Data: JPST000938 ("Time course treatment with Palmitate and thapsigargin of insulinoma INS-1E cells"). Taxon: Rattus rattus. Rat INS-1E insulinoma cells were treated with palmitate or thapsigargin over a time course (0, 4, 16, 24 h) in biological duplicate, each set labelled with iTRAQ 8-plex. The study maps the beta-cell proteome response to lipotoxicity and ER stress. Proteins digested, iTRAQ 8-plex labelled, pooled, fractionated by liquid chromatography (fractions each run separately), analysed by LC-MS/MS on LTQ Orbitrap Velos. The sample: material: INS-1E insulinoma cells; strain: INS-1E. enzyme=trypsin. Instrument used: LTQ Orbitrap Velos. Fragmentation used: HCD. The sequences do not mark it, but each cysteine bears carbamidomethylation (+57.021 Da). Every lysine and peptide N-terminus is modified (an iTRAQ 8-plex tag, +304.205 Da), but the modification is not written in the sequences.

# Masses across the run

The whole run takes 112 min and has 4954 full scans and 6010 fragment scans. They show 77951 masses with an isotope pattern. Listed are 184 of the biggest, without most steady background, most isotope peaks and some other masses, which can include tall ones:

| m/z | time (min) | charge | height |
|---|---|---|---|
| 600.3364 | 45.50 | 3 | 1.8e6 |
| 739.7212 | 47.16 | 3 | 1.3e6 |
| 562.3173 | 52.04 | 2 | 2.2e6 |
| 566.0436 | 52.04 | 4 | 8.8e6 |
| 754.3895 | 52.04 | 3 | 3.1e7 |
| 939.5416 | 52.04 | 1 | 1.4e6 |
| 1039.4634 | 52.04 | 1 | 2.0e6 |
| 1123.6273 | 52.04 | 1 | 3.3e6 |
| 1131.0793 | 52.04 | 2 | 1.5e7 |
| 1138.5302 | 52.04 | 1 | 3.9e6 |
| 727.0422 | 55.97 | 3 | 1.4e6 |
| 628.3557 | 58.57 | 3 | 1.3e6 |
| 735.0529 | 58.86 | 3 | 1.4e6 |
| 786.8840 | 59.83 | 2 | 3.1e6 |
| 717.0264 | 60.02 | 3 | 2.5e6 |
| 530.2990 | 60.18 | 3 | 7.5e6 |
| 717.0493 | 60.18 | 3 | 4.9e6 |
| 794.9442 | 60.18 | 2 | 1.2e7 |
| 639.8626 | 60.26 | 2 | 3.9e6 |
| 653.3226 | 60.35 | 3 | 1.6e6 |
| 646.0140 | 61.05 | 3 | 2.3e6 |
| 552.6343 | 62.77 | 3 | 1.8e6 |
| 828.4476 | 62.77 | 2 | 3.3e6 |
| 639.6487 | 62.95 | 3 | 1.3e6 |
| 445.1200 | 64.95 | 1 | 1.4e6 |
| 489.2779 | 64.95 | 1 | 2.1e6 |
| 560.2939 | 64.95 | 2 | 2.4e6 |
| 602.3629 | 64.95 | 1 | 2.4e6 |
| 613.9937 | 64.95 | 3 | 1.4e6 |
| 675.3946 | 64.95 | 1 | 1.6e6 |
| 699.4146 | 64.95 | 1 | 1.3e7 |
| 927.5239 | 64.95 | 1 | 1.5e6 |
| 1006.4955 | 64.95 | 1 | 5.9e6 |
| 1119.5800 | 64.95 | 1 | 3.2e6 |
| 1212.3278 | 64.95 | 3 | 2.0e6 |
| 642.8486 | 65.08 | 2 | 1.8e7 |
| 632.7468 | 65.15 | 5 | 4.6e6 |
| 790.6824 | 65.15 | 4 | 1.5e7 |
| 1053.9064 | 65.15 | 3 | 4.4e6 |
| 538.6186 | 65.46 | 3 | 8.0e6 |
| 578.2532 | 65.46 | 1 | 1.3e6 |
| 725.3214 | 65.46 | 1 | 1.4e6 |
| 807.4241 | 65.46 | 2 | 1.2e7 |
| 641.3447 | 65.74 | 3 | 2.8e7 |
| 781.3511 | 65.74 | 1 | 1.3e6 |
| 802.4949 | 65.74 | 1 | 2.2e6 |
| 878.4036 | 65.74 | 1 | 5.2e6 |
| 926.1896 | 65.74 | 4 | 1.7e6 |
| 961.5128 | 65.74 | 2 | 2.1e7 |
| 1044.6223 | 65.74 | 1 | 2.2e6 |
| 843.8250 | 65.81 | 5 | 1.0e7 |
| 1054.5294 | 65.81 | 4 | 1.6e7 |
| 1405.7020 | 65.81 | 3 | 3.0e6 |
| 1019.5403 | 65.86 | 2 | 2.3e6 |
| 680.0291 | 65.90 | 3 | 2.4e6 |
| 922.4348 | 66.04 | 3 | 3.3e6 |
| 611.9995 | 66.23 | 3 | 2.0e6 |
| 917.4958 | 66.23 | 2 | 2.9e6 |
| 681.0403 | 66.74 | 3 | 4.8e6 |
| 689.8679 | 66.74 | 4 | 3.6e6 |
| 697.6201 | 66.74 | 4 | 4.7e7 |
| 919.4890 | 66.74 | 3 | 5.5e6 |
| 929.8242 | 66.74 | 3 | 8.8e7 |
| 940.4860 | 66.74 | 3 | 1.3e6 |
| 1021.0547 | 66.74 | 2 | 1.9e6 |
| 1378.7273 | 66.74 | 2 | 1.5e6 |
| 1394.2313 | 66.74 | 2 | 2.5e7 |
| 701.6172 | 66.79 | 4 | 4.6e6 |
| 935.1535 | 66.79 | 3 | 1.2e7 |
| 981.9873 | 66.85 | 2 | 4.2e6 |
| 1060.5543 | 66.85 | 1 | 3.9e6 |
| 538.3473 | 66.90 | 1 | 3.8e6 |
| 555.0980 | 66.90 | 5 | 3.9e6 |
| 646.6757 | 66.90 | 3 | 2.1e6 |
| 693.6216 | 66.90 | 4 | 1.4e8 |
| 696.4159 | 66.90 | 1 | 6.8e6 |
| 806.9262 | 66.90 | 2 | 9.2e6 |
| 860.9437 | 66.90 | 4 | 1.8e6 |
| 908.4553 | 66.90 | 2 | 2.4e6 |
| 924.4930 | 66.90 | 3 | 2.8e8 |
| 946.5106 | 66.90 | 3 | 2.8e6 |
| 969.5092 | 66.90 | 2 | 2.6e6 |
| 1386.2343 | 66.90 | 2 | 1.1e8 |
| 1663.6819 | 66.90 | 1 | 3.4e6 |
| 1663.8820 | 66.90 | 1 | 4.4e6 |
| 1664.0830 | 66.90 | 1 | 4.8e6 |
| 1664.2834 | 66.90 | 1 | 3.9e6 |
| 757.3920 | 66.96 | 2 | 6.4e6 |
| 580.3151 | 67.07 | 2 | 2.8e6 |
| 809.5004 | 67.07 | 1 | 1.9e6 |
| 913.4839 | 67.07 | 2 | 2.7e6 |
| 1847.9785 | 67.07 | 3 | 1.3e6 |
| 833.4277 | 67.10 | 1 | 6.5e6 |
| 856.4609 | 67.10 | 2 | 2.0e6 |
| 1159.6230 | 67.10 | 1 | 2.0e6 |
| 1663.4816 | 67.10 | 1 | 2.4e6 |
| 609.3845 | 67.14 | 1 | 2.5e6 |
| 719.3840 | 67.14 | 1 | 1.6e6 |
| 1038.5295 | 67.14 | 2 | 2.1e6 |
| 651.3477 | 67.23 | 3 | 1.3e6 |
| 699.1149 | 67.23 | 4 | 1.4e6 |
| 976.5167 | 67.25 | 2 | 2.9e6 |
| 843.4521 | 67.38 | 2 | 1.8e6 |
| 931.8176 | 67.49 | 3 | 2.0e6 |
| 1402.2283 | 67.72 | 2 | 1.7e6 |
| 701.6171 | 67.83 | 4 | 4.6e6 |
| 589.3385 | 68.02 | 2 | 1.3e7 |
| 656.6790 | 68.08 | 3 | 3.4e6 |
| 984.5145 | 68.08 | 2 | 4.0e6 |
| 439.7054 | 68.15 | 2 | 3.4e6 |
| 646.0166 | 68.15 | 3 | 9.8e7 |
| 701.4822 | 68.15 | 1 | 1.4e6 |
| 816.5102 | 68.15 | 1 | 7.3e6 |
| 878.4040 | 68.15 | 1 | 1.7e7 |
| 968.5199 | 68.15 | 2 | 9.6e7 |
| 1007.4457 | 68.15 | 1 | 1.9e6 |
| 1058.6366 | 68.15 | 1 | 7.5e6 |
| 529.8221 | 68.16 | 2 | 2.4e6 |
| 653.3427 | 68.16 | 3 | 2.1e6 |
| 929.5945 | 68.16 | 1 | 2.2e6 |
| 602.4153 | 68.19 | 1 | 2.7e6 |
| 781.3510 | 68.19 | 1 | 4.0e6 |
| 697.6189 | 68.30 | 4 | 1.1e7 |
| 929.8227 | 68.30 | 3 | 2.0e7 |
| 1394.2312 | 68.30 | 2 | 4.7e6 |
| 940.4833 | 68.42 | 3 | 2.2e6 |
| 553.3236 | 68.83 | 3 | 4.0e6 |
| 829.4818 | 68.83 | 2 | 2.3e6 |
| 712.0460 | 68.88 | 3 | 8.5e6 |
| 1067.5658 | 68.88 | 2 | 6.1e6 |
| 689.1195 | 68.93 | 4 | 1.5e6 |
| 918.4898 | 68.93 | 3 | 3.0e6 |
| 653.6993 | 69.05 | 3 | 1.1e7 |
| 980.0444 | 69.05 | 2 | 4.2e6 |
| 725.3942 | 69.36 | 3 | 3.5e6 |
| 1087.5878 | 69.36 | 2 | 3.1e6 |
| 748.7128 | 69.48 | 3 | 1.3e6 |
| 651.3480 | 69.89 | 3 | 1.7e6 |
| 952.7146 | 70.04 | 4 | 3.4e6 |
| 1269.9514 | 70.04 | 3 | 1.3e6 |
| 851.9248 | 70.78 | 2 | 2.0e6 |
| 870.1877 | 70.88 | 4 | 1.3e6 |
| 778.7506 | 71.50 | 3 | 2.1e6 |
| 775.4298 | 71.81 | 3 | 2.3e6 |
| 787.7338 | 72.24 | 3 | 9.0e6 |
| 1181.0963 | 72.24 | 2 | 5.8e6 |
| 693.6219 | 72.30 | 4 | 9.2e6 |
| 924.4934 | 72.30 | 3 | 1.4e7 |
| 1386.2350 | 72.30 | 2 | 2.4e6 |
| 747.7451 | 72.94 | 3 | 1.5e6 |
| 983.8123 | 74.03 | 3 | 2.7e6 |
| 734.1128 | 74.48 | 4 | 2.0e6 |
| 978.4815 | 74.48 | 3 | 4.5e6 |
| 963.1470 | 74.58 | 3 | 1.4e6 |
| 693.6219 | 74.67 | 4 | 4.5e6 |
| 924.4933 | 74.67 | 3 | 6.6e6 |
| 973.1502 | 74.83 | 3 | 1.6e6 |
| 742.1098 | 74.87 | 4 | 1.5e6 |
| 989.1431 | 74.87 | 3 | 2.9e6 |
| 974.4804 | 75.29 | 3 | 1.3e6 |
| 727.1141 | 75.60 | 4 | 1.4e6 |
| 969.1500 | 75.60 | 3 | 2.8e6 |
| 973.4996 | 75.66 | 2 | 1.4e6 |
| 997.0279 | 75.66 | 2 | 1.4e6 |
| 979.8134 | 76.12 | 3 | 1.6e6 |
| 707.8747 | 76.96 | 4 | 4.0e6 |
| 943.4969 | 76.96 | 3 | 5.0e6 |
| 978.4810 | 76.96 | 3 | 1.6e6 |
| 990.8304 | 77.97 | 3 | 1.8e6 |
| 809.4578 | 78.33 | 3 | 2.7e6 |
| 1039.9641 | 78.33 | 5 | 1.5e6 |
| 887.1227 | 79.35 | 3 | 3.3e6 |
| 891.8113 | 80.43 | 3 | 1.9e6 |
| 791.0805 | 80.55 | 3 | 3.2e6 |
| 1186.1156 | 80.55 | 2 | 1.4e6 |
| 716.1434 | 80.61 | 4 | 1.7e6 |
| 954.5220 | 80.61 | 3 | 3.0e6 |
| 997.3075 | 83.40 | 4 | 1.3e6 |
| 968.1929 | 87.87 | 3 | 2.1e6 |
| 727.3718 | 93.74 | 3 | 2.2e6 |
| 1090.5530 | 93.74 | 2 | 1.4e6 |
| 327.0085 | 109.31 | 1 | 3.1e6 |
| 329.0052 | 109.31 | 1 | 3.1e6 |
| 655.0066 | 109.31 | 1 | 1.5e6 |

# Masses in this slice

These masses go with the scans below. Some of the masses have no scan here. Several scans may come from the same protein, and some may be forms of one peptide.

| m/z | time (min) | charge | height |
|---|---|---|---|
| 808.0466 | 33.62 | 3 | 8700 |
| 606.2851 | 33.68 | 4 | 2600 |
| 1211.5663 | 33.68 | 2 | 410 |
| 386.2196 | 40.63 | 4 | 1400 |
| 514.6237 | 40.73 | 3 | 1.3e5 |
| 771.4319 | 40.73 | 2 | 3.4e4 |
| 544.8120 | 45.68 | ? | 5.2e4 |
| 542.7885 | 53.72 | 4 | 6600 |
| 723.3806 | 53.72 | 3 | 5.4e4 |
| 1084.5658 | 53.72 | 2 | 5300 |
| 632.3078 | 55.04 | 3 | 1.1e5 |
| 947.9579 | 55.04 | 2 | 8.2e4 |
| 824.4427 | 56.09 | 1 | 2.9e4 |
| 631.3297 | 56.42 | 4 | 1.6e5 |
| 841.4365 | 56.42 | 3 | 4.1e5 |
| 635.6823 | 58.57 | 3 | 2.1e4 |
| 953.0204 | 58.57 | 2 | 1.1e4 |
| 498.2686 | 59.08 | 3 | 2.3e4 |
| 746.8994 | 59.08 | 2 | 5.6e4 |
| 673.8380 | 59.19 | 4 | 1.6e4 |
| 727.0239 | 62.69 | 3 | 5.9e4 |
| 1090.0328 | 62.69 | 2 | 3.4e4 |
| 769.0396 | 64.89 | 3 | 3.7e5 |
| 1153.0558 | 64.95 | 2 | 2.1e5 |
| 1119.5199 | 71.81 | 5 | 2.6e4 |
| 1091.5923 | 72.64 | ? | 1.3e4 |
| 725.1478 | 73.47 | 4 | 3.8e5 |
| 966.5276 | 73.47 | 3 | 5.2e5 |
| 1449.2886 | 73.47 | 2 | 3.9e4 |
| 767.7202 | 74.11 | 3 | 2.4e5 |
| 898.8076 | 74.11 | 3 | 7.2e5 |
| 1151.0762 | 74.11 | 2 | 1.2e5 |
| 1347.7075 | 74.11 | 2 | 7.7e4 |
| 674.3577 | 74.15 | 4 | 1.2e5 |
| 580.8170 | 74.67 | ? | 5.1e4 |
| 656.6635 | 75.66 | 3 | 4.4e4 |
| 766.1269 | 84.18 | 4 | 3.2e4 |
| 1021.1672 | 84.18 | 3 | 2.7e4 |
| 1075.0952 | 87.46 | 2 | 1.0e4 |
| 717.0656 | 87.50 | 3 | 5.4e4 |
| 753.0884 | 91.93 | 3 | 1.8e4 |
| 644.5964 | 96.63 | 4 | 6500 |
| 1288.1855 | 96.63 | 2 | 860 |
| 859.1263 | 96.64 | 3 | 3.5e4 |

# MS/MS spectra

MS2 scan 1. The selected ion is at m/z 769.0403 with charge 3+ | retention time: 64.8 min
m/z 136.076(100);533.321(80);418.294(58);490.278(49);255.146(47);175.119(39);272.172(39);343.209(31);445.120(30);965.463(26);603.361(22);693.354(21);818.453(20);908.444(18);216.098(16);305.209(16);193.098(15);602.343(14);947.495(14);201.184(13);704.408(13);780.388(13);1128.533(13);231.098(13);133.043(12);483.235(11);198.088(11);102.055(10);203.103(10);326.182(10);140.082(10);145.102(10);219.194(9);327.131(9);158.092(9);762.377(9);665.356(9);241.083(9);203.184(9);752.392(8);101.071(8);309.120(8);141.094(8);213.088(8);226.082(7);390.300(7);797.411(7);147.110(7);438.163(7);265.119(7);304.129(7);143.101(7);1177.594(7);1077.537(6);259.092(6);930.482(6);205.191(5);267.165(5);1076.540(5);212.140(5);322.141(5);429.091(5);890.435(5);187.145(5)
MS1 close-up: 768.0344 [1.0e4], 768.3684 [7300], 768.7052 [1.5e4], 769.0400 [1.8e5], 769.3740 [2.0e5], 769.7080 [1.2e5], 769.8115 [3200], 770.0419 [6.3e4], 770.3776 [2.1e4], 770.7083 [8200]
Ranking: {"LDCSQGYTEENTIFAPR": "99%"}
Ions assigned: 175.119 = y1, 272.172 = y2, 343.209 = y3, 490.278 = y4, 603.361 = y5, 704.408 = y6, 818.453 = y7, 947.495 = y8, 1076.540 = y9, 1177.594 = y10, 418.294 = b1, 533.321 = b2, 693.354 = b3, 780.388 = b4, 908.444 = b5, 965.463 = b6, 1128.533 = b7, 158.092 = y1-NH3, 255.146 = y2-NH3, 326.182 = y3-NH3, 762.377 = b4-H2O, 890.435 = b5-H2O, 390.300 = a1, 665.356 = a3, 752.392 = a4, 198.088 = int SQ-H2O, 203.103 = int TE-CO, 213.088 = int TE-H2O, 216.098 = int SQ, 231.098 = int TE, 241.083 = int EE-H2O, 259.092 = int EE, 265.119 = int YT, 304.129 = int GYT-H2O, 322.141 = int GYT, 101.071 = imm(Q), 102.055 = imm(E), 133.043 = imm(C(cam)), 136.076 = imm(Y), 305.209 = tag ion, 1077.537 = y9 isotope

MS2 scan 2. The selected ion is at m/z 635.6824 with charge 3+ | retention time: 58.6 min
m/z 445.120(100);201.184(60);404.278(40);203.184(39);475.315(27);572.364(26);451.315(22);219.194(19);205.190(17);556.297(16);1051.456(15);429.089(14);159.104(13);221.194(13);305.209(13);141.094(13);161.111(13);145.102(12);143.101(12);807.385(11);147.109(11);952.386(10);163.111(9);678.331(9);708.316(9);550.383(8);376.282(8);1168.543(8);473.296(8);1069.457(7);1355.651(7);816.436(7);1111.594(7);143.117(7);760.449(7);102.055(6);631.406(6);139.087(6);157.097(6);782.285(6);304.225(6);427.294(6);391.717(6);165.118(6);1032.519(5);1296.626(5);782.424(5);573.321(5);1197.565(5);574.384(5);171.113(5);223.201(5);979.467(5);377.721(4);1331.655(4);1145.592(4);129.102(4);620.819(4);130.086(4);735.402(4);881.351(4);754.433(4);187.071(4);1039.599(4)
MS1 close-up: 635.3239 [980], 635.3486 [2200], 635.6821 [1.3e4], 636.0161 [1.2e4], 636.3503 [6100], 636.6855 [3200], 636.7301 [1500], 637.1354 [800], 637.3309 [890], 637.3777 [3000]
Ranking: {"VAVGELTDEDVK with a sodium ion in place of a proton (+21.982 Da) (unlocalised)": "90%"}
Ions assigned: 451.315 = y1, 550.383 = y2, 1032.519 = y6, 1145.592 = y7, 1331.655 = y9, 404.278 = b1, 475.315 = b2, 574.384 = b3, 631.406 = b4, 760.449 = b5, 1111.594 = b8, 1355.651 = b10, 376.282 = a1, 102.055 = imm(E), 305.209 = tag ion

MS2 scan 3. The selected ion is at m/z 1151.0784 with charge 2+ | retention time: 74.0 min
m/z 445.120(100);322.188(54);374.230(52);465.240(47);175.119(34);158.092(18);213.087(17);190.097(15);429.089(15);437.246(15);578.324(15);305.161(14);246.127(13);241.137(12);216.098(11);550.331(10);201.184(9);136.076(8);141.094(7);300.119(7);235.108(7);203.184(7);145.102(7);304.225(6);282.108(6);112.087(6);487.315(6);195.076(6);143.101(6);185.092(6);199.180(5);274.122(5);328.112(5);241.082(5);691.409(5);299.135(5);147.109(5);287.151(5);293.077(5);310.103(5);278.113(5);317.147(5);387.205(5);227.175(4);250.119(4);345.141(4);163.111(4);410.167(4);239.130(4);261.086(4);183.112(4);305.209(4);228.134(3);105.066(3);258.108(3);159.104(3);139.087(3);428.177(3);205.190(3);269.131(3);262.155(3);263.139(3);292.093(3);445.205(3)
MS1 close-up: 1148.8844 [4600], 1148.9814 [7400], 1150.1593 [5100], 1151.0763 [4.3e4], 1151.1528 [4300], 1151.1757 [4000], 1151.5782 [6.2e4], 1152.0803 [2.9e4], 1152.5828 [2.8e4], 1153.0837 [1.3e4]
Ranking: {"CLLINYNPDSQELDFR": "90%"}
Ions assigned: 175.119 = y1, 322.188 = y2, 465.240 = b1, 578.324 = b2, 691.409 = b3, 158.092 = y1-NH3, 305.161 = y2-NH3, 437.246 = a1, 550.331 = a2, 282.108 = int PDS-H2O, 300.119 = int PDS, 345.141 = int SQE, 428.177 = int PDSQ, 112.087 = imm(R-NH3), 136.076 = imm(Y), 305.209 = tag ion

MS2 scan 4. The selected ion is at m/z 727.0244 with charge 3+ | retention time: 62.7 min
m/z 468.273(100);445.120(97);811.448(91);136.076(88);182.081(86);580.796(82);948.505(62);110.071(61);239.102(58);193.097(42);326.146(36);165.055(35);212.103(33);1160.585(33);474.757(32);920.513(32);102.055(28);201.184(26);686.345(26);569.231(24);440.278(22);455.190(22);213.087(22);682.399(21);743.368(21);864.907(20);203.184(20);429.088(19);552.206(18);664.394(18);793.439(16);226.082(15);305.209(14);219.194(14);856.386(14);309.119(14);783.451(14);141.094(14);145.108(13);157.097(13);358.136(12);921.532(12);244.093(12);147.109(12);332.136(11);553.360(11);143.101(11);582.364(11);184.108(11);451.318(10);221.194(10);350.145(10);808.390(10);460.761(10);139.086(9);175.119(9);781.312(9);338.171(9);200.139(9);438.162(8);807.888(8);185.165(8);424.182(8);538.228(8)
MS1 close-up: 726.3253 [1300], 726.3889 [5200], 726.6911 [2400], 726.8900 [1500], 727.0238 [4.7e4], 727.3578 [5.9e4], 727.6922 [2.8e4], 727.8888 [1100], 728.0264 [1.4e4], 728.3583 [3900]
Ranking: {"YLTEHPDPNNENIVGY": "99%"}
Ions assigned: 182.081 = y1, 239.102 = y2, 338.171 = y3, 808.390 = y7, 856.386 = y15(2+), 468.273 = b1, 682.399 = b3, 811.448 = b4, 948.505 = b5, 474.757 = b5(2+), 1160.585 = b7, 580.796 = b7(2+), 686.345 = b9(2+), 743.368 = b10(2+), 807.888 = b11(2+), 864.907 = b12(2+), 664.394 = b3-H2O, 793.439 = b4-H2O, 440.278 = a1, 553.360 = a2, 783.451 = a4, 920.513 = a5, 157.097 = int VG, 184.108 = int PN-CO, 212.103 = int PN, 213.087 = int PD, 226.082 = int NE-H2O, 244.093 = int NE, 326.146 = int PNN, 350.145 = int HPD, 358.136 = int NNE, 424.182 = int PDPN, 455.190 = int PNNE, 538.228 = int PDPNN, 569.231 = int PNNEN, 102.055 = imm(E), 110.071 = imm(H), 136.076 = imm(Y), 305.209 = tag ion, 921.532 = a5 isotope

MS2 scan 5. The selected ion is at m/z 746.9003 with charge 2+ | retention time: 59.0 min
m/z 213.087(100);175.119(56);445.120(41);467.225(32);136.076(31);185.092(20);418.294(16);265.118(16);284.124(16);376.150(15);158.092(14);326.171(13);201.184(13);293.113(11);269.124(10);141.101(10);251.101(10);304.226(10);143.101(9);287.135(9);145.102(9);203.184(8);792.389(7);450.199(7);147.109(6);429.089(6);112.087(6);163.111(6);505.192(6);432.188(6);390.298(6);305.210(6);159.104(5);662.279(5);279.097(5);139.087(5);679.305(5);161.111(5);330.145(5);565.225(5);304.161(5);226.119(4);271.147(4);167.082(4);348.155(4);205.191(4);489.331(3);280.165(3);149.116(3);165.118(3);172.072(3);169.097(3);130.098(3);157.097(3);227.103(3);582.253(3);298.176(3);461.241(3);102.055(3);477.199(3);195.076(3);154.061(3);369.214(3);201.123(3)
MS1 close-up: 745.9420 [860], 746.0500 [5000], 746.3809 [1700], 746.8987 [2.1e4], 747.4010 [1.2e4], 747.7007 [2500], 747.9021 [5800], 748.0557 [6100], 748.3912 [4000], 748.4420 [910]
Ranking: {"IAPDLPDYER": "99%"}
Ions assigned: 175.119 = y1, 304.161 = y2, 467.225 = y3, 582.253 = y4, 679.305 = y5, 792.389 = y6, 418.294 = b1, 489.331 = b2, 158.092 = y1-NH3, 287.135 = y2-NH3, 450.199 = y3-NH3, 565.225 = y4-NH3, 662.279 = y5-NH3, 390.298 = a1, 284.124 = int APD, 326.171 = int PDL, 376.150 = int PDY, 505.192 = int PDYE, 102.055 = imm(E), 112.087 = imm(R-NH3), 136.076 = imm(Y), 305.210 = tag ion

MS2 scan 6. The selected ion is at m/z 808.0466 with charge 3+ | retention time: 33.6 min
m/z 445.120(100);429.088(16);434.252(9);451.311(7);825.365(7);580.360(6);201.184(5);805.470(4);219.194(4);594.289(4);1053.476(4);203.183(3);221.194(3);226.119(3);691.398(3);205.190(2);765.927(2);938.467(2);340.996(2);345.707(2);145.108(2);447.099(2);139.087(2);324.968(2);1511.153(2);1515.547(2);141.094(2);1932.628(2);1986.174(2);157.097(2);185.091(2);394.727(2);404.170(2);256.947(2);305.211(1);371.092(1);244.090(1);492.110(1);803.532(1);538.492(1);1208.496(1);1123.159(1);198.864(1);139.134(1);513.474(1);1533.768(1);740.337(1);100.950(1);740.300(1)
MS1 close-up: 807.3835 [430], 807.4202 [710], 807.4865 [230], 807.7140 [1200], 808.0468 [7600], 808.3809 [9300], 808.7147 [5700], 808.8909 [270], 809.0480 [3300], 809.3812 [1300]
Ranking: {"ECSSGLDSNEM(ox)SPQEK": "99%"}
Ions assigned: 451.311 = y1, 580.360 = y2, 805.470 = y4, 434.252 = b1, 594.289 = b2, 825.365 = b5, 938.467 = b6, 1053.476 = b7, 691.398 = y3-NH3, 345.707 = y3-H2O(2+), 394.727 = y4-NH3(2+), 1533.768 = y11-CH4SO, 305.211 = tag ion

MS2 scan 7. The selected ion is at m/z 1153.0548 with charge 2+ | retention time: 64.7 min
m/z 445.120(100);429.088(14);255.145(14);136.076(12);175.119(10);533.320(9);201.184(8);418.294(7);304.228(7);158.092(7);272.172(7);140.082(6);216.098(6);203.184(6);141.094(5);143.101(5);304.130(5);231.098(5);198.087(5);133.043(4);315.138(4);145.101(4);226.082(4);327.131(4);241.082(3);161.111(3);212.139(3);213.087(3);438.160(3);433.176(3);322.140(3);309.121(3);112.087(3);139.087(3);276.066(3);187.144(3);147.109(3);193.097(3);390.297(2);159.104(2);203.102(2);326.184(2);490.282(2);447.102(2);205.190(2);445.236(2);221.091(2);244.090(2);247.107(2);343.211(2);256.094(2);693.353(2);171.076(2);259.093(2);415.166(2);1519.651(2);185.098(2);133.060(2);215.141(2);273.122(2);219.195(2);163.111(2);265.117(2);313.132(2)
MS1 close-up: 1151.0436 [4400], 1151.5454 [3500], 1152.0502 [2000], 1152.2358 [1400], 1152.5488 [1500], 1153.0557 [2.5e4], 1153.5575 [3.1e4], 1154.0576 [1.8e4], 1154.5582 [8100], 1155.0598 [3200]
The same neutral mass as scan 1, in a different charge state and at about the same time. The peaks in common include scan 1's b1, b2, b3, y1, y2, y3 and y4.
Ranking: {"LDCSQGYTEENTIFAPR": "90%"}
Ions assigned: 175.119 = y1, 272.172 = y2, 343.211 = y3, 490.282 = y4, 418.294 = b1, 533.320 = b2, 693.353 = b3, 158.092 = y1-NH3, 255.145 = y2-NH3, 326.184 = y3-NH3, 390.297 = a1, 273.122 = int SQG, 304.130 = int GYT-H2O, 322.140 = int GYT, 112.087 = imm(R-NH3), 133.043 = imm(C(cam)), 136.076 = imm(Y)

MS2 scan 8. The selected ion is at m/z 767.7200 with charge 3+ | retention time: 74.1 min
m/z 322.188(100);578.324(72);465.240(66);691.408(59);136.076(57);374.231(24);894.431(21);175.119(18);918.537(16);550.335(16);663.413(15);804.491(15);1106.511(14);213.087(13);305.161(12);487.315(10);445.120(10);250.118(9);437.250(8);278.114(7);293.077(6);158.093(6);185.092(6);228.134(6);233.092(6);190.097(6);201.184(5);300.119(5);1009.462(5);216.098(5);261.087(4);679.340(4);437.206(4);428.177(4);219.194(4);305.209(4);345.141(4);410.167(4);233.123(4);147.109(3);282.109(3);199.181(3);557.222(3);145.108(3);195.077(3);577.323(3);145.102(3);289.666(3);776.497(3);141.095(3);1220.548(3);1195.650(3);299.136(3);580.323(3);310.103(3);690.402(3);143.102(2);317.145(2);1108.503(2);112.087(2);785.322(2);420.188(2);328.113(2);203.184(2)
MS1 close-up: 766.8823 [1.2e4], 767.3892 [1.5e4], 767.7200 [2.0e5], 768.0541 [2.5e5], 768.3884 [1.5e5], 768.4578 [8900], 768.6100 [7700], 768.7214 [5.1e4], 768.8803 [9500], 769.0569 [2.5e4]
Same neutral mass as scan 3, at another charge and at about the same time. The peaks in common include scan 3's b1, b2, b3, y1 and y2.
Ranking: {"CLLINYNPDSQELDFR": "99%"}
Ions assigned: 175.119 = y1, 322.188 = y2, 437.206 = y3, 679.340 = y5, 894.431 = y7, 1009.462 = y8, 1106.511 = y9, 1220.548 = y10, 465.240 = b1, 578.324 = b2, 691.408 = b3, 804.491 = b4, 918.537 = b5, 1195.650 = b7, 158.093 = y1-NH3, 305.161 = y2-NH3, 420.188 = y3-NH3, 437.250 = a1, 550.335 = a2, 663.413 = a3, 776.497 = a4, 185.092 = int PD-CO, 213.087 = int PD, 216.098 = int SQ, 228.134 = int IN, 250.118 = int NY-CO, 278.114 = int NY, 282.109 = int PDS-H2O, 300.119 = int PDS, 345.141 = int SQE, 428.177 = int PDSQ, 557.222 = int PDSQE, 112.087 = imm(R-NH3), 136.076 = imm(Y), 305.209 = tag ion

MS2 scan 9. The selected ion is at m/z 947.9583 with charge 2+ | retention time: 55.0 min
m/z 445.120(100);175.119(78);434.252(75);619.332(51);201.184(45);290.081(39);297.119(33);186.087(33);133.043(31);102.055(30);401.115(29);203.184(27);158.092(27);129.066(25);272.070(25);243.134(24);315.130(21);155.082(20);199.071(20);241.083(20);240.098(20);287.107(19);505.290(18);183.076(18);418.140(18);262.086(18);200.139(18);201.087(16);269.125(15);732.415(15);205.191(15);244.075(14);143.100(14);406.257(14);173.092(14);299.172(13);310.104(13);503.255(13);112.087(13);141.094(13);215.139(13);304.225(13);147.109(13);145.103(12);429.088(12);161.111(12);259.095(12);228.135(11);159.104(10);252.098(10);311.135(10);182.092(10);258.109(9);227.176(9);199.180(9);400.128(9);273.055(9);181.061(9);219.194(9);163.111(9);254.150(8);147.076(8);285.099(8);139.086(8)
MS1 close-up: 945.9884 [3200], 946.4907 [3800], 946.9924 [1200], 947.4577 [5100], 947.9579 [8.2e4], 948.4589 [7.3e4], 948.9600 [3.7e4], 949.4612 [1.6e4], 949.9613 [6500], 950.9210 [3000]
Ranking: {"EANLLEECEQAER": "99%"}
Ions assigned: 175.119 = y1, 503.255 = y4, 434.252 = b1, 505.290 = b2, 619.332 = b3, 732.415 = b4, 158.092 = y1-NH3, 406.257 = a1, 299.172 = int ANL, 400.128 = int CEQ-H2O, 418.140 = int CEQ, 102.055 = imm(E), 112.087 = imm(R-NH3), 133.043 = imm(C(cam))

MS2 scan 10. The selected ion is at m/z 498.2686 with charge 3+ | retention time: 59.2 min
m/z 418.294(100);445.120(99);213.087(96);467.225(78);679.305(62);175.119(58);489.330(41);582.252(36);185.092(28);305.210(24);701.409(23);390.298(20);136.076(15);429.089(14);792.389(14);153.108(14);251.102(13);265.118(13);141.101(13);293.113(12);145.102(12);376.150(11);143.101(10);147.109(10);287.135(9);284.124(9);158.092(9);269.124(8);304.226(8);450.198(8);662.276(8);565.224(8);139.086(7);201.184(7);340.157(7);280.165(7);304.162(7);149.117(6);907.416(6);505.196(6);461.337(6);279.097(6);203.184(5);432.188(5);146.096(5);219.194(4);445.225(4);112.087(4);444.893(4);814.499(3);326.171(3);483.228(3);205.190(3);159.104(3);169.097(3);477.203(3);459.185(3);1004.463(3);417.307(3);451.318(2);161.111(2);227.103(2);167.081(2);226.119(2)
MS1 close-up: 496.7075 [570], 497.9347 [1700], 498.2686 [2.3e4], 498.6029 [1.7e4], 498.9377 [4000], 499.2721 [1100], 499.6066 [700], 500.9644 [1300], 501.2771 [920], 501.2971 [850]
Same neutral mass as scan 5, in a different charge state and at about the same time. Shared peaks include that scan's b1, b2, y1, y2, y3, y4, y5 and y6.
Ranking: {"IAPDLPDYER": "99%"}
Ions assigned: 175.119 = y1, 304.162 = y2, 467.225 = y3, 582.252 = y4, 679.305 = y5, 340.157 = y5(2+), 792.389 = y6, 907.416 = y7, 1004.463 = y8, 418.294 = b1, 489.330 = b2, 701.409 = b4, 814.499 = b5, 158.092 = y1-NH3, 287.135 = y2-NH3, 450.198 = y3-NH3, 565.224 = y4-NH3, 662.276 = y5-NH3, 390.298 = a1, 461.337 = a2, 141.101 = int AP-CO, 169.097 = int AP, 185.092 = int PD-CO, 213.087 = int PD, 251.102 = int DY-CO, 265.118 = int YE-CO, 279.097 = int DY, 284.124 = int APD, 293.113 = int YE, 326.171 = int PDL, 376.150 = int PDY, 505.196 = int PDYE, 112.087 = imm(R-NH3), 136.076 = imm(Y), 305.210 = tag ion

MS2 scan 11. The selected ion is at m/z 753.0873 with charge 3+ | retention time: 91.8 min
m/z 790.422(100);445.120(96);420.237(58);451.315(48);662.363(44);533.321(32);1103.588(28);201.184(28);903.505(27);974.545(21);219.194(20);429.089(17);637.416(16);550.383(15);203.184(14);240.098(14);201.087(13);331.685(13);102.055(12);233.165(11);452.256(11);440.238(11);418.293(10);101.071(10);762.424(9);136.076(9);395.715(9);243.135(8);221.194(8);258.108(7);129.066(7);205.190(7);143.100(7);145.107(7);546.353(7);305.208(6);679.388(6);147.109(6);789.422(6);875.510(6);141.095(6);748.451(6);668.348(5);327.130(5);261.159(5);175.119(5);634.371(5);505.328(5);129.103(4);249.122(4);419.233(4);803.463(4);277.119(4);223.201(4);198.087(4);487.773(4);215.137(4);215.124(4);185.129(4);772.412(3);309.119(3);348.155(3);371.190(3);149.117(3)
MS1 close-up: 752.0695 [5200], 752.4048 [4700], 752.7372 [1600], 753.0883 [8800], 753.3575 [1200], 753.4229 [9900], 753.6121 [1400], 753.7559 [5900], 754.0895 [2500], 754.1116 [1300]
Ranking: {"DIEQIAEFLEQSVK": "99%"}
Ions assigned: 451.315 = y1, 550.383 = y2, 637.416 = y3, 420.237 = b1, 533.321 = b2, 662.363 = b3, 790.422 = b4, 903.505 = b5, 974.545 = b6, 1103.588 = b7, 748.451 = y4-NH3, 772.412 = b4-H2O, 505.328 = a2, 634.371 = a3, 762.424 = a4, 875.510 = a5, 185.129 = int IA, 201.087 = int AE, 215.137 = int IE-CO, 233.165 = int FL-CO, 240.098 = int EQ-H2O, 243.135 = int IE, 249.122 = int EF-CO, 258.108 = int EQ, 261.159 = int FL, 277.119 = int EF, 348.155 = int AEF, 371.190 = int IEQ, 101.071 = imm(Q), 102.055 = imm(E), 305.208 = tag ion

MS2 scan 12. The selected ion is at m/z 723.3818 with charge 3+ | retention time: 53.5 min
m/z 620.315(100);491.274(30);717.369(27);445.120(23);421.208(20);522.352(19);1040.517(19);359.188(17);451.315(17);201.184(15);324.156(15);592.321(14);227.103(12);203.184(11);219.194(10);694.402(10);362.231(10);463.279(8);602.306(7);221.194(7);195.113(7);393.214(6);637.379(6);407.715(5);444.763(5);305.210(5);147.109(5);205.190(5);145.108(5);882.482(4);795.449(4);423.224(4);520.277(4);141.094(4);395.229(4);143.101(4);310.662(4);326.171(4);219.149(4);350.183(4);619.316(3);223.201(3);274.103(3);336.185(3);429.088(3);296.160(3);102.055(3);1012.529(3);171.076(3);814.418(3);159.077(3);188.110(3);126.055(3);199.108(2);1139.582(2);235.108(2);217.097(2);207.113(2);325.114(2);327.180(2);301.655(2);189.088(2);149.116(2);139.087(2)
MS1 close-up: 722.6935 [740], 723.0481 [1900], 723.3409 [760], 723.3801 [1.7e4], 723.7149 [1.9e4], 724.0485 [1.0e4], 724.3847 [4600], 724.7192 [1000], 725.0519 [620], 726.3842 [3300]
Ranking: {"GEEPPPEVFSTGDAK": "99%"}
Ions assigned: 451.315 = y1, 522.352 = y2, 637.379 = y3, 694.402 = y4, 795.449 = y5, 882.482 = y6, 362.231 = b1, 491.274 = b2, 620.315 = b3, 717.369 = b4, 814.418 = b5, 1040.517 = b7, 1139.582 = b8, 1012.529 = y7-NH3, 602.306 = b3-H2O, 463.279 = a2, 592.321 = a3, 159.077 = int TG, 171.076 = int ST-H2O, 189.088 = int ST, 195.113 = int PP, 199.108 = int EP-CO, 207.113 = int FS-CO, 217.097 = int FS-H2O, 227.103 = int EP, 235.108 = int FS, 274.103 = int TGD, 324.156 = int EPP, 326.171 = int PEV, 421.208 = int EPPP, 423.224 = int PPEV, 520.277 = int PPPEV, 102.055 = imm(E), 305.210 = tag ion

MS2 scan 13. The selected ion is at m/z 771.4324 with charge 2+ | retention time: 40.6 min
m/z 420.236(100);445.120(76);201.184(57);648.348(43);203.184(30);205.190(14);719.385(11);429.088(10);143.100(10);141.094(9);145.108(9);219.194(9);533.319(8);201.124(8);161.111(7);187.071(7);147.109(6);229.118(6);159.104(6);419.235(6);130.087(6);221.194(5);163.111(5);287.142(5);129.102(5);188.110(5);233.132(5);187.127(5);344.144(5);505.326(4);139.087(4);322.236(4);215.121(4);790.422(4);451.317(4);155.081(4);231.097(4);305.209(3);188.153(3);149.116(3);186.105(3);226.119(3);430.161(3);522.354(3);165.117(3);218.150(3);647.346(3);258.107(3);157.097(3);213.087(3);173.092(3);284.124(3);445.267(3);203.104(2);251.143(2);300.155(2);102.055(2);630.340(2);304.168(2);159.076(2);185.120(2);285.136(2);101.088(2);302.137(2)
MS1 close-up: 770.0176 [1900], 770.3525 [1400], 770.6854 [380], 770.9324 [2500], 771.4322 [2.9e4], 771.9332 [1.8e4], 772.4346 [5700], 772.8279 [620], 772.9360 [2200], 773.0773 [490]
Ranking: {"DIDAATEAK": "99%"}
Ions assigned: 451.317 = y1, 522.354 = y2, 420.236 = b1, 533.319 = b2, 648.348 = b3, 719.385 = b4, 790.422 = b5, 630.340 = b3-H2O, 505.326 = a2, 258.107 = int DAA, 284.124 = int ATE-H2O, 300.155 = int IDA, 302.137 = int ATE, 102.055 = imm(E), 305.209 = tag ion

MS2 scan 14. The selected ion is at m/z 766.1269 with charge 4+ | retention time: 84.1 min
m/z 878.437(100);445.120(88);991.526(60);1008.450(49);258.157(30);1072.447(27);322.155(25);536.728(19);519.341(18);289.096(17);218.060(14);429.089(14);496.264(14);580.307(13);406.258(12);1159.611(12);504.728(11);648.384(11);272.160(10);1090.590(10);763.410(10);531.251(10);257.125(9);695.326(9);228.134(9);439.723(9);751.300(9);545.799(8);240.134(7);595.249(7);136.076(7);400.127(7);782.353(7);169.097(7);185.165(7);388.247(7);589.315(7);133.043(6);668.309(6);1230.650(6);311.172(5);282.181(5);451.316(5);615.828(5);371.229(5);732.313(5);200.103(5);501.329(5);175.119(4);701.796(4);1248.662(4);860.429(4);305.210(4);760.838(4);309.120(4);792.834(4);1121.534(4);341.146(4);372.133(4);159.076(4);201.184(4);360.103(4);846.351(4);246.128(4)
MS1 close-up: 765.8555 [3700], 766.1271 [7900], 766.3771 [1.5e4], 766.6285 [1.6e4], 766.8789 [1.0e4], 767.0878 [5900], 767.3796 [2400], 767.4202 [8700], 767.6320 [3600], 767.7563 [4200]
Ranking: {"TIEDDLVSALVQAGCIPENHGTDM(ox)R": "99%"}
Ions assigned: 175.119 = y1, 322.155 = y2, 595.249 = y5, 732.313 = y6, 846.351 = y7, 1072.447 = y9, 536.728 = y9(2+), 701.796 = y12(2+), 406.258 = b1, 519.341 = b2, 648.384 = b3, 763.410 = b4, 878.437 = b5, 991.526 = b6, 1090.590 = b7, 1248.662 = b9, 258.157 = y2-CH4SO, 531.251 = y5-CH4SO, 668.309 = y6-CH4SO, 782.353 = y7-CH4SO, 1008.450 = y9-CH4SO, 504.728 = y9-CH4SO(2+), 1121.534 = y10-CH4SO, 792.834 = y14-NH3(2+), 501.329 = b2-H2O, 860.429 = b5-H2O, 1159.611 = b8-H2O, 1230.650 = b9-H2O, 159.076 = int SA, 200.103 = int QA, 218.060 = int GC, 228.134 = int VQ, 257.125 = int QAG, 272.160 = int SAL, 289.096 = int AGC, 341.146 = int PEN, 360.103 = int EDD, 371.229 = int LVSA, 133.043 = imm(C(cam)), 305.210 = tag ion

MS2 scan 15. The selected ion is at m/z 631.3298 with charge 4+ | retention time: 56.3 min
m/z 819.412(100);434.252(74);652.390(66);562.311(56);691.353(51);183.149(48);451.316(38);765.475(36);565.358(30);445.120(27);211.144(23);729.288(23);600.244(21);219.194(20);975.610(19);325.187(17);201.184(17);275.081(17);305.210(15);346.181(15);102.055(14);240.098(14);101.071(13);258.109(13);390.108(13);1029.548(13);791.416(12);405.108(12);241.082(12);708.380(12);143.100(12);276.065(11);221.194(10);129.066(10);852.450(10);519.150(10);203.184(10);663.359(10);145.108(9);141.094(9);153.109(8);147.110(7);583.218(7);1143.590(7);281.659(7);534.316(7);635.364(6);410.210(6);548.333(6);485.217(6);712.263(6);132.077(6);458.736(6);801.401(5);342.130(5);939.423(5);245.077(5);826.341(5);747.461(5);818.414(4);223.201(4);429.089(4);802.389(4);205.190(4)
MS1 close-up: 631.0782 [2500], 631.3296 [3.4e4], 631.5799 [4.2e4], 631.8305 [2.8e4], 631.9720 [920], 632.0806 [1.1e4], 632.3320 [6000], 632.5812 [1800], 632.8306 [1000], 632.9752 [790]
Ranking: {"EQEQPLNCDEPILSNK": "99%"}
Ions assigned: 451.316 = y1, 565.358 = y2, 652.390 = y3, 765.475 = y4, 975.610 = y6, 852.450 = y12(2+), 458.736 = y13(4+), 434.252 = b1, 562.311 = b2, 691.353 = b3, 819.412 = b4, 1029.548 = b6, 1143.590 = b7, 548.333 = y2-NH3, 635.364 = y3-NH3, 747.461 = y4-H2O, 801.401 = b4-H2O, 802.389 = b4-NH3, 534.316 = a2, 663.359 = a3, 791.416 = a4, 183.149 = int PL-CO, 211.144 = int PL, 240.098 = int QE-H2O, 245.077 = int DE, 258.109 = int QE, 275.081 = int NC, 276.065 = int CD, 325.187 = int PLN, 342.130 = int DEP, 390.108 = int NCD, 405.108 = int CDE, 485.217 = int PLNC, 519.150 = int NCDE, 600.244 = int PLNCD, 729.288 = int PLNCDE, 101.071 = imm(Q), 102.055 = imm(E), 305.210 = tag ion

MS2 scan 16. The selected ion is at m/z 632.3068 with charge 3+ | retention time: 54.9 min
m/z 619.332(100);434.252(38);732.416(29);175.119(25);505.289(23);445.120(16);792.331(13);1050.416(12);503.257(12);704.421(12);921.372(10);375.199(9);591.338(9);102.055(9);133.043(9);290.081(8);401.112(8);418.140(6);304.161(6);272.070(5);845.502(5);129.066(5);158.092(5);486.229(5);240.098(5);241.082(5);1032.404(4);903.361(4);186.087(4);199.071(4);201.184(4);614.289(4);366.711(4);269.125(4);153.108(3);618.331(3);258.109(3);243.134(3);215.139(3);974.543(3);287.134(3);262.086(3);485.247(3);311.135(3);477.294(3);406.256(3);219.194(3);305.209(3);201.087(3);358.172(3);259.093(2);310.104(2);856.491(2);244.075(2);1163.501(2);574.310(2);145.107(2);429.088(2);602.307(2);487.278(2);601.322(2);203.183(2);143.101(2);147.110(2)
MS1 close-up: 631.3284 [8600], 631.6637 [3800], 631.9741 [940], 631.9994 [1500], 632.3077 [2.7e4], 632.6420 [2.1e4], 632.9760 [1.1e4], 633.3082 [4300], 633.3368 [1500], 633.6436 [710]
Same neutral mass as scan 9, in a different charge state and at about the same time. Recurring here: that scan's b1, b2, b3, b4, y1 and y4.
Ranking: {"EANLLEECEQAER": "99%"}
Ions assigned: 175.119 = y1, 304.161 = y2, 375.199 = y3, 503.257 = y4, 792.331 = y6, 921.372 = y7, 1050.416 = y8, 1163.501 = y9, 434.252 = b1, 505.289 = b2, 619.332 = b3, 732.416 = b4, 845.502 = b5, 974.543 = b6, 158.092 = y1-NH3, 287.134 = y2-NH3, 358.172 = y3-NH3, 485.247 = y4-H2O, 486.229 = y4-NH3, 614.289 = y5-H2O, 903.361 = y7-H2O, 1032.404 = y8-H2O, 487.278 = b2-H2O, 601.322 = b3-H2O, 602.307 = b3-NH3, 406.256 = a1, 477.294 = a2, 591.338 = a3, 704.421 = a4, 186.087 = int AN, 201.087 = int AE, 215.139 = int LE-CO, 240.098 = int EQ-H2O, 241.082 = int EE-H2O, 243.134 = int LE, 258.109 = int EQ, 259.093 = int EE, 262.086 = int EC-CO, 272.070 = int EC-H2O, 290.081 = int EC, 418.140 = int CEQ, 102.055 = imm(E), 133.043 = imm(C(cam)), 305.209 = tag ion

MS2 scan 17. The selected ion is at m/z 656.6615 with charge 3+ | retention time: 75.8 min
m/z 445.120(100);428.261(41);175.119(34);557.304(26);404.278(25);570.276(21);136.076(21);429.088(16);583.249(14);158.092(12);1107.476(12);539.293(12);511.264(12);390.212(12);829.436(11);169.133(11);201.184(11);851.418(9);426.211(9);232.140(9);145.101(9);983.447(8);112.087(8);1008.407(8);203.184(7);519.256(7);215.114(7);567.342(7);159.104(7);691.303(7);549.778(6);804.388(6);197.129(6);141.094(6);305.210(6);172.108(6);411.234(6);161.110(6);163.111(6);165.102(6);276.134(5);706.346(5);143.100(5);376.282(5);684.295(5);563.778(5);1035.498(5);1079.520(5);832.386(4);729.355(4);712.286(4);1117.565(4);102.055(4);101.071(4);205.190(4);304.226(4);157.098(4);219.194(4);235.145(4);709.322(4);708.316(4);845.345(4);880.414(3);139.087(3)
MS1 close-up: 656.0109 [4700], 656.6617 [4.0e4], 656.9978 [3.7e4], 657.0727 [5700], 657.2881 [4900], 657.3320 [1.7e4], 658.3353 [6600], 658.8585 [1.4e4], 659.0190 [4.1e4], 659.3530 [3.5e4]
Ranking: unidentified

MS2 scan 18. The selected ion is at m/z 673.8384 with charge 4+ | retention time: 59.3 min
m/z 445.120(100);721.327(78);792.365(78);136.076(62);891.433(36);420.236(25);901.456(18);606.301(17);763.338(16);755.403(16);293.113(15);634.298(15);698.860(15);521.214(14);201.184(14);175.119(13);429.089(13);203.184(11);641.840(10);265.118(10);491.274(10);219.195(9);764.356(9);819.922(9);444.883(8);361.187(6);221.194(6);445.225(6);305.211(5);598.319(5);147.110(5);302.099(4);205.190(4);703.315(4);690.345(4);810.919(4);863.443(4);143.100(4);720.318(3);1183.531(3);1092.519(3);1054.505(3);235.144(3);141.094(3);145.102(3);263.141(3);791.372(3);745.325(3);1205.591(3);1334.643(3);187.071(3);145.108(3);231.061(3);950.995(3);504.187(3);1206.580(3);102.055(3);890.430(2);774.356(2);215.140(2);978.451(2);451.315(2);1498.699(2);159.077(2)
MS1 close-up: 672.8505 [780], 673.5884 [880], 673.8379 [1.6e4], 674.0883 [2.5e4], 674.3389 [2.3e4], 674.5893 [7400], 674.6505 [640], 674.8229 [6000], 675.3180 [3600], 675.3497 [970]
Ranking: {"DADDAVYELNSKELCGER": "99%"}
Ions assigned: 175.119 = y1, 361.187 = y3, 521.214 = y4, 634.298 = y5, 763.338 = y6, 598.319 = y7(2+), 641.840 = y8(2+), 698.860 = y9(2+), 755.403 = y10(2+), 819.922 = y11(2+), 901.456 = y12(2+), 950.995 = y13(2+), 420.236 = b1, 491.274 = b2, 606.301 = b3, 721.327 = b4, 792.365 = b5, 891.433 = b6, 1054.505 = b7, 1183.531 = b8, 504.187 = y4-NH3, 745.325 = y6-H2O, 690.345 = y9-NH3(2+), 810.919 = y11-H2O(2+), 1092.519 = y16-H2O(2+), 703.315 = b4-H2O, 774.356 = b5-H2O, 863.443 = a6, 159.077 = int AD-CO, 187.071 = int AD, 231.061 = int DD, 235.144 = int VY-CO, 263.141 = int VY, 265.118 = int YE-CO, 293.113 = int YE, 302.099 = int ADD, 102.055 = imm(E), 136.076 = imm(Y), 305.211 = tag ion

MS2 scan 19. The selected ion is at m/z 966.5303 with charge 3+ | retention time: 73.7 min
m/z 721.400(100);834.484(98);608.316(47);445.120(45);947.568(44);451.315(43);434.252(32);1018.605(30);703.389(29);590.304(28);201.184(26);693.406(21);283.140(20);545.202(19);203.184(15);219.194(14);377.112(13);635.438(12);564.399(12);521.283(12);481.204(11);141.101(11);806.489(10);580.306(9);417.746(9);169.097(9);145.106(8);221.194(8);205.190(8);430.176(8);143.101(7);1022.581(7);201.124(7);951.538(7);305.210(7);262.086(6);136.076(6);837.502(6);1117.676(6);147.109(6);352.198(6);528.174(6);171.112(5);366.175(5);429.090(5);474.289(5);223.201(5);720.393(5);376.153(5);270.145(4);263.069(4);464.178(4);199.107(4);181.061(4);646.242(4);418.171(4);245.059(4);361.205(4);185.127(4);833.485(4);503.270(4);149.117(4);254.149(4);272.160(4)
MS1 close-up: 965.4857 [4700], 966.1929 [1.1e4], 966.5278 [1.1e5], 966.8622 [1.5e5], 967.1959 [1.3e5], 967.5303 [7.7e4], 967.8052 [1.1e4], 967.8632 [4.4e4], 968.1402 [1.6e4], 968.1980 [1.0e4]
Ranking: {"ESSLILAVTPANM(ox)DLANSDALK": "99%"}
Ions assigned: 451.315 = y1, 564.399 = y2, 635.438 = y3, 837.502 = y5, 951.538 = y6, 1022.581 = y7, 434.252 = b1, 521.283 = b2, 608.316 = b3, 721.400 = b4, 834.484 = b5, 947.568 = b6, 1018.605 = b7, 1117.676 = b8, 503.270 = b2-H2O, 590.304 = b3-H2O, 703.389 = b4-H2O, 693.406 = a4, 806.489 = a5, 141.101 = int PA-CO, 169.097 = int PA, 171.112 = int AV, 185.127 = int LA, 199.107 = int TP, 201.124 = int SL, 254.149 = int AVT-H2O, 262.086 = int NM(ox), 263.069 = int M(ox)D, 270.145 = int TPA, 272.160 = int AVT, 283.140 = int PAN, 376.153 = int M(ox)DL, 377.112 = int NM(ox)D, 430.176 = int PANM(ox), 545.202 = int PANM(ox)D, 305.210 = tag ion

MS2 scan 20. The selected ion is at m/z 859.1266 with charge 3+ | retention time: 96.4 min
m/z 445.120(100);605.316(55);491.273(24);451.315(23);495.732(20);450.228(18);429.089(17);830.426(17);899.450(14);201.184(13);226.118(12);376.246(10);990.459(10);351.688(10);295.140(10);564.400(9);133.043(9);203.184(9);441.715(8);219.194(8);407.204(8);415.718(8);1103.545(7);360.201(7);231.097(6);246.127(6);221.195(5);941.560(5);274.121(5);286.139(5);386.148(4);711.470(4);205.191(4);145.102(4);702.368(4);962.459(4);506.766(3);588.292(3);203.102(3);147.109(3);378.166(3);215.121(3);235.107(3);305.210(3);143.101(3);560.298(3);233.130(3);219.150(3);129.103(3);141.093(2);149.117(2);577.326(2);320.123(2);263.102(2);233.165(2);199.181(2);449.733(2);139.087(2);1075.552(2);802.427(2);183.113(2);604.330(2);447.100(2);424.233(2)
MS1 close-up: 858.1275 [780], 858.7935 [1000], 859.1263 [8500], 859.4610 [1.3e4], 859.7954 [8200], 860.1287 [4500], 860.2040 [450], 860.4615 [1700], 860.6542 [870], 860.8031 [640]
Ranking: {"ADNPQCLLGDFVTEFLK": "99%"}
Ions assigned: 451.315 = y1, 564.400 = y2, 711.470 = y3, 941.560 = y5, 376.246 = b1, 491.273 = b2, 605.316 = b3, 702.368 = b4, 830.426 = b5, 990.459 = b6, 1103.545 = b7, 588.292 = b3-NH3, 577.326 = a3, 802.427 = a5, 962.459 = a6, 1075.552 = a7, 286.139 = int LGD, 320.123 = int GDF, 378.166 = int TEF, 386.148 = int PQC, 133.043 = imm(C(cam)), 305.210 = tag ion

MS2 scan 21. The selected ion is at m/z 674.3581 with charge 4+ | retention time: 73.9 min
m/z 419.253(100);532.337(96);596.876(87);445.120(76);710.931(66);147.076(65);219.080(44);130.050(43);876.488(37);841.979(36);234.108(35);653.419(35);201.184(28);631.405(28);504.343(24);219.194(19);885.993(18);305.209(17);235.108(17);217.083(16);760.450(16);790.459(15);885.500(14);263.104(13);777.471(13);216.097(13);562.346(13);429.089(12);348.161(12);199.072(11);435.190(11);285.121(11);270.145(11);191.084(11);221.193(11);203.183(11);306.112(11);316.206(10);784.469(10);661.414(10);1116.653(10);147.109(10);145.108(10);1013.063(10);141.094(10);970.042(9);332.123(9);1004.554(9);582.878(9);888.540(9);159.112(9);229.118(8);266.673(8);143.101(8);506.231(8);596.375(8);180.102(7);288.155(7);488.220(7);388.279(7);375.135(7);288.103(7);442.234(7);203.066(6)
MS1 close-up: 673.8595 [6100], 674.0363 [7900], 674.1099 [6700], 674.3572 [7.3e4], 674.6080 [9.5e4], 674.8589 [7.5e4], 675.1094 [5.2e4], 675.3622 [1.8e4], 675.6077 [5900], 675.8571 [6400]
Ranking: {"NIVEKIDFDSVSSIM(ox)ASSQ": "99%"}
Ions assigned: 147.076 = y1, 234.108 = y2, 419.253 = b1, 532.337 = b2, 631.405 = b3, 760.450 = b4, 596.876 = b5(2+), 653.419 = b6(2+), 710.931 = b7(2+), 784.469 = b8(2+), 841.979 = b9(2+), 885.500 = b10(2+), 130.050 = y1-NH3, 216.097 = y2-H2O, 217.083 = y2-NH3, 876.488 = b10-H2O(2+), 970.042 = b12-NH3(2+), 1013.063 = b13-H2O(2+), 504.343 = a2, 191.084 = int M(ox)A-CO, 203.066 = int DS, 219.080 = int M(ox)A, 229.118 = int VE, 235.108 = int DF-CO, 263.104 = int DF, 270.145 = int SSI-H2O, 288.103 = int M(ox)AS-H2O, 288.155 = int SSI, 306.112 = int M(ox)AS, 348.161 = int SIM(ox), 435.190 = int SSIM(ox), 562.346 = int EK, 661.414 = int VEK, 790.459 = int EKID, 305.209 = tag ion, 885.993 = b10(2+) isotope

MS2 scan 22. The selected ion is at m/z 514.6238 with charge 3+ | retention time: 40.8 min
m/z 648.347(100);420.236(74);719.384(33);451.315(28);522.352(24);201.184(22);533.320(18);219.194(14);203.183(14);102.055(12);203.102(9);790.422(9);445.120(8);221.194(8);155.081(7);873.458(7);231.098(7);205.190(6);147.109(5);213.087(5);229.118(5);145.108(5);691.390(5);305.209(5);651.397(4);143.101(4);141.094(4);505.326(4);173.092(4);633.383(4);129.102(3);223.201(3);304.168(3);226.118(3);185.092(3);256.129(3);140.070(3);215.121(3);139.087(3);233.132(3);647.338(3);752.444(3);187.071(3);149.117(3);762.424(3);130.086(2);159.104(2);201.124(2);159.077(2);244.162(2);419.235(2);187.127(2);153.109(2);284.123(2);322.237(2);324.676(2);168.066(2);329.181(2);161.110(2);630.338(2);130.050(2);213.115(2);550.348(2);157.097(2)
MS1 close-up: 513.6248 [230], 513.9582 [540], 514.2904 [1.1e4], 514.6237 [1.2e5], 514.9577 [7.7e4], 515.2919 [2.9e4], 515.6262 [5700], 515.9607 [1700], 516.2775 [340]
Same neutral mass as scan 13, in a different charge state and at about the same time. The peaks in common include that scan's b1, b2, b3, b4, b5, y1 and y2.
Ranking: {"DIDAATEAK": "99%"}
Ions assigned: 451.315 = y1, 522.352 = y2, 651.397 = y3, 752.444 = y4, 420.236 = b1, 533.320 = b2, 648.347 = b3, 719.384 = b4, 790.422 = b5, 633.383 = y3-H2O, 630.338 = b3-H2O, 873.458 = b6-H2O, 505.326 = a2, 691.390 = a4, 762.424 = a5, 155.081 = int AT-H2O, 159.077 = int DA-CO, 173.092 = int AT, 187.071 = int DA, 201.124 = int ID-CO, 203.102 = int TE-CO, 213.087 = int TE-H2O, 229.118 = int ID, 231.098 = int TE, 102.055 = imm(E), 305.209 = tag ion

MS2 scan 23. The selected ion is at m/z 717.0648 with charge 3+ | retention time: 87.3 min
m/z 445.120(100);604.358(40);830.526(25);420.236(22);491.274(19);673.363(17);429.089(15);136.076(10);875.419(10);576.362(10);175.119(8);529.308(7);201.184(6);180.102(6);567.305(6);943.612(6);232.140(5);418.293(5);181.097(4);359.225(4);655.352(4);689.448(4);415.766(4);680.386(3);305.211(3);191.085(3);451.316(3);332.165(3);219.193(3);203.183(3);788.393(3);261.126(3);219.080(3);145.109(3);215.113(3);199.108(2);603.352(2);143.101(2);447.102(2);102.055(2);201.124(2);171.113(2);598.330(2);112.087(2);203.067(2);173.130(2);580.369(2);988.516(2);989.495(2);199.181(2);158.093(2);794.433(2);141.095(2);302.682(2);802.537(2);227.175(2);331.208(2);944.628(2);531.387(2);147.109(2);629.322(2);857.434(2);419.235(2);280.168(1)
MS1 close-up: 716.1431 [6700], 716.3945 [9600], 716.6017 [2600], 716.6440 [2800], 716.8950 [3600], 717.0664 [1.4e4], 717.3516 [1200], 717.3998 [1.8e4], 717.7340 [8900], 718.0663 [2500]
Ranking: {"DALLLLM(ox)ALSDGSPTVGR": "99%"}
Ions assigned: 175.119 = y1, 232.140 = y2, 331.208 = y3, 529.308 = y5, 673.363 = y7, 788.393 = y8, 875.419 = y9, 988.516 = y10, 420.236 = b1, 491.274 = b2, 604.358 = b3, 830.526 = b5, 943.612 = b6, 158.093 = y1-NH3, 215.113 = y2-NH3, 598.330 = y6-H2O, 655.352 = y7-H2O, 576.362 = a3, 802.537 = a5, 171.113 = int PT-CO, 173.130 = int LS-CO, 181.097 = int PT-H2O, 191.085 = int M(ox)A-CO, 199.108 = int PT, 199.181 = int LL-CO, 201.124 = int LS, 203.067 = int SD, 219.080 = int M(ox)A, 227.175 = int LL, 261.126 = int LM(ox), 332.165 = int LM(ox)A, 112.087 = imm(R-NH3), 305.211 = tag ion, 944.628 = b6 isotope

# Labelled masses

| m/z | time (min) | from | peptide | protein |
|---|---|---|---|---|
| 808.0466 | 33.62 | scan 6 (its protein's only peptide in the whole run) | ECSSGLDSNEM(ox)SPQEK | Heatr3 (rests on one peptide) |
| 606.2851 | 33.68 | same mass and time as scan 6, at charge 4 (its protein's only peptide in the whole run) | ECSSGLDSNEM(ox)SPQEK | Heatr3 (rests on one peptide) |
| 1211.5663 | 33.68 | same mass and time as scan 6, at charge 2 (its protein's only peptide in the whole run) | ECSSGLDSNEM(ox)SPQEK | Heatr3 (rests on one peptide) |
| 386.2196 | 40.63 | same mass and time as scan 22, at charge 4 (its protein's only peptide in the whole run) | DIDAATEAK | Osbpl9 (rests on one peptide) |
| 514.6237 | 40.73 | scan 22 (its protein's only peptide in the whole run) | DIDAATEAK | Osbpl9 (rests on one peptide) |
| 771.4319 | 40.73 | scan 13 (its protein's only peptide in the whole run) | DIDAATEAK | Osbpl9 (rests on one peptide) |
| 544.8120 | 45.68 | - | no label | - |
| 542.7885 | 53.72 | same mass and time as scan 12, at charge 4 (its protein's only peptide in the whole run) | GEEPPPEVFSTGDAK | Arid1b (rests on one peptide) |
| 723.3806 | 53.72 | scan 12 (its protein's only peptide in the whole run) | GEEPPPEVFSTGDAK | Arid1b (rests on one peptide) |
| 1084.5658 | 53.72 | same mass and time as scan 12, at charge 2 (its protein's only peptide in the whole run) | GEEPPPEVFSTGDAK | Arid1b (rests on one peptide) |
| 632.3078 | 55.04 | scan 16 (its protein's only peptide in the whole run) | EANLLEECEQAER | Ero1a (rests on one peptide) |
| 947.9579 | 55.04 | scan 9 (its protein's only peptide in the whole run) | EANLLEECEQAER | Ero1a (rests on one peptide) |
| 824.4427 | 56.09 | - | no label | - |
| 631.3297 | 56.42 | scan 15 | EQEQPLNCDEPILSNK | Pebp1 |
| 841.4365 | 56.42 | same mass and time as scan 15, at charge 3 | EQEQPLNCDEPILSNK | Pebp1 |
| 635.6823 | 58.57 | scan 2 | VAVGELTDEDVK + a sodium ion in place of a proton (+21.982 Da) (site open) | Mcm2 |
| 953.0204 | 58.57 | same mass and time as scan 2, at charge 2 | VAVGELTDEDVK with a sodium ion in place of a proton (+21.982 Da); the site is not settled | Mcm2 |
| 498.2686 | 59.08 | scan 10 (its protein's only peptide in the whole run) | IAPDLPDYER | Lrch3 (rests on one peptide) |
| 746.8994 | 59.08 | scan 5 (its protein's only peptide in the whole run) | IAPDLPDYER | Lrch3 (rests on one peptide) |
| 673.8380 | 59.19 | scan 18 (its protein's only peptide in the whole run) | DADDAVYELNSKELCGER | Srsf6 (rests on one peptide) |
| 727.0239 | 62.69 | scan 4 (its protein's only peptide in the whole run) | YLTEHPDPNNENIVGY | Prpf8 (rests on one peptide) |
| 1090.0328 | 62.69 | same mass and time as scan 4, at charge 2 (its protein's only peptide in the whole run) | YLTEHPDPNNENIVGY | Prpf8 (rests on one peptide) |
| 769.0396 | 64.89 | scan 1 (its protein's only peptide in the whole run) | LDCSQGYTEENTIFAPR | RGD1562502 protein (B2RYV5) (rests on one peptide) |
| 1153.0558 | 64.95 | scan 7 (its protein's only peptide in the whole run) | LDCSQGYTEENTIFAPR | RGD1562502 protein (B2RYV5) (rests on one peptide) |
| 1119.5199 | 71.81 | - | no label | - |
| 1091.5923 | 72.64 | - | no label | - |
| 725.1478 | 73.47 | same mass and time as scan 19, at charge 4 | ESSLILAVTPANM(ox)DLANSDALK | Dnm2 |
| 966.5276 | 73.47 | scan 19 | ESSLILAVTPANM(ox)DLANSDALK | Dnm2 |
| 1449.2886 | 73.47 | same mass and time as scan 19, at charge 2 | ESSLILAVTPANM(ox)DLANSDALK | Dnm2 |
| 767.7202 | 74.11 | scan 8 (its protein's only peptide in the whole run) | CLLINYNPDSQELDFR | Ppan (rests on one peptide) |
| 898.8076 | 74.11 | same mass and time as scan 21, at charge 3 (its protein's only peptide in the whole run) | NIVEKIDFDSVSSIM(ox)ASSQ | Eukaryotic translation initiation factor 3, subunit 12 (Predicted), isoform CRA_b (A6J9M4) (rests on one peptide) |
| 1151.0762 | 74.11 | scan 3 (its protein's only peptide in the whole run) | CLLINYNPDSQELDFR | Ppan (rests on one peptide) |
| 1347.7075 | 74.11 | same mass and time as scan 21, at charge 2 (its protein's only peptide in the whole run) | NIVEKIDFDSVSSIM(ox)ASSQ | Eukaryotic translation initiation factor 3, subunit 12 (Predicted), isoform CRA_b (A6J9M4) (rests on one peptide) |
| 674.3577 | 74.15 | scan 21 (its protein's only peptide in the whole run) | NIVEKIDFDSVSSIM(ox)ASSQ | Eukaryotic translation initiation factor 3, subunit 12 (Predicted), isoform CRA_b (A6J9M4) (rests on one peptide) |
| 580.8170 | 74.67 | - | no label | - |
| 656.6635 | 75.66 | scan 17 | no label | - |
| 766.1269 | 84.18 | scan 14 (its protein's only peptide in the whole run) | TIEDDLVSALVQAGCIPENHGTDM(ox)R | Pus1 (rests on one peptide) |
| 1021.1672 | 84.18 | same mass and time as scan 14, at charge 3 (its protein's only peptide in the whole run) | TIEDDLVSALVQAGCIPENHGTDM(ox)R | Pus1 (rests on one peptide) |
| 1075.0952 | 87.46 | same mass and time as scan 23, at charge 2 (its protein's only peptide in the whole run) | DALLLLM(ox)ALSDGSPTVGR | Fhip1b (rests on one peptide) |
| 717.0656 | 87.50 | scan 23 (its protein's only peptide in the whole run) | DALLLLM(ox)ALSDGSPTVGR | Fhip1b (rests on one peptide) |
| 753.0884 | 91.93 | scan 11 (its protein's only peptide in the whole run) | DIEQIAEFLEQSVK | Lig1 (rests on one peptide) |
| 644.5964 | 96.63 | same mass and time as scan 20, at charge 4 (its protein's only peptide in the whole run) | ADNPQCLLGDFVTEFLK | Rab3gap1 (rests on one peptide) |
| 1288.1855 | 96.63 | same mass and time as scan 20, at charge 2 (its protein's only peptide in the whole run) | ADNPQCLLGDFVTEFLK | Rab3gap1 (rests on one peptide) |
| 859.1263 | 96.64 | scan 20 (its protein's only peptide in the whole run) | ADNPQCLLGDFVTEFLK | Rab3gap1 (rests on one peptide) |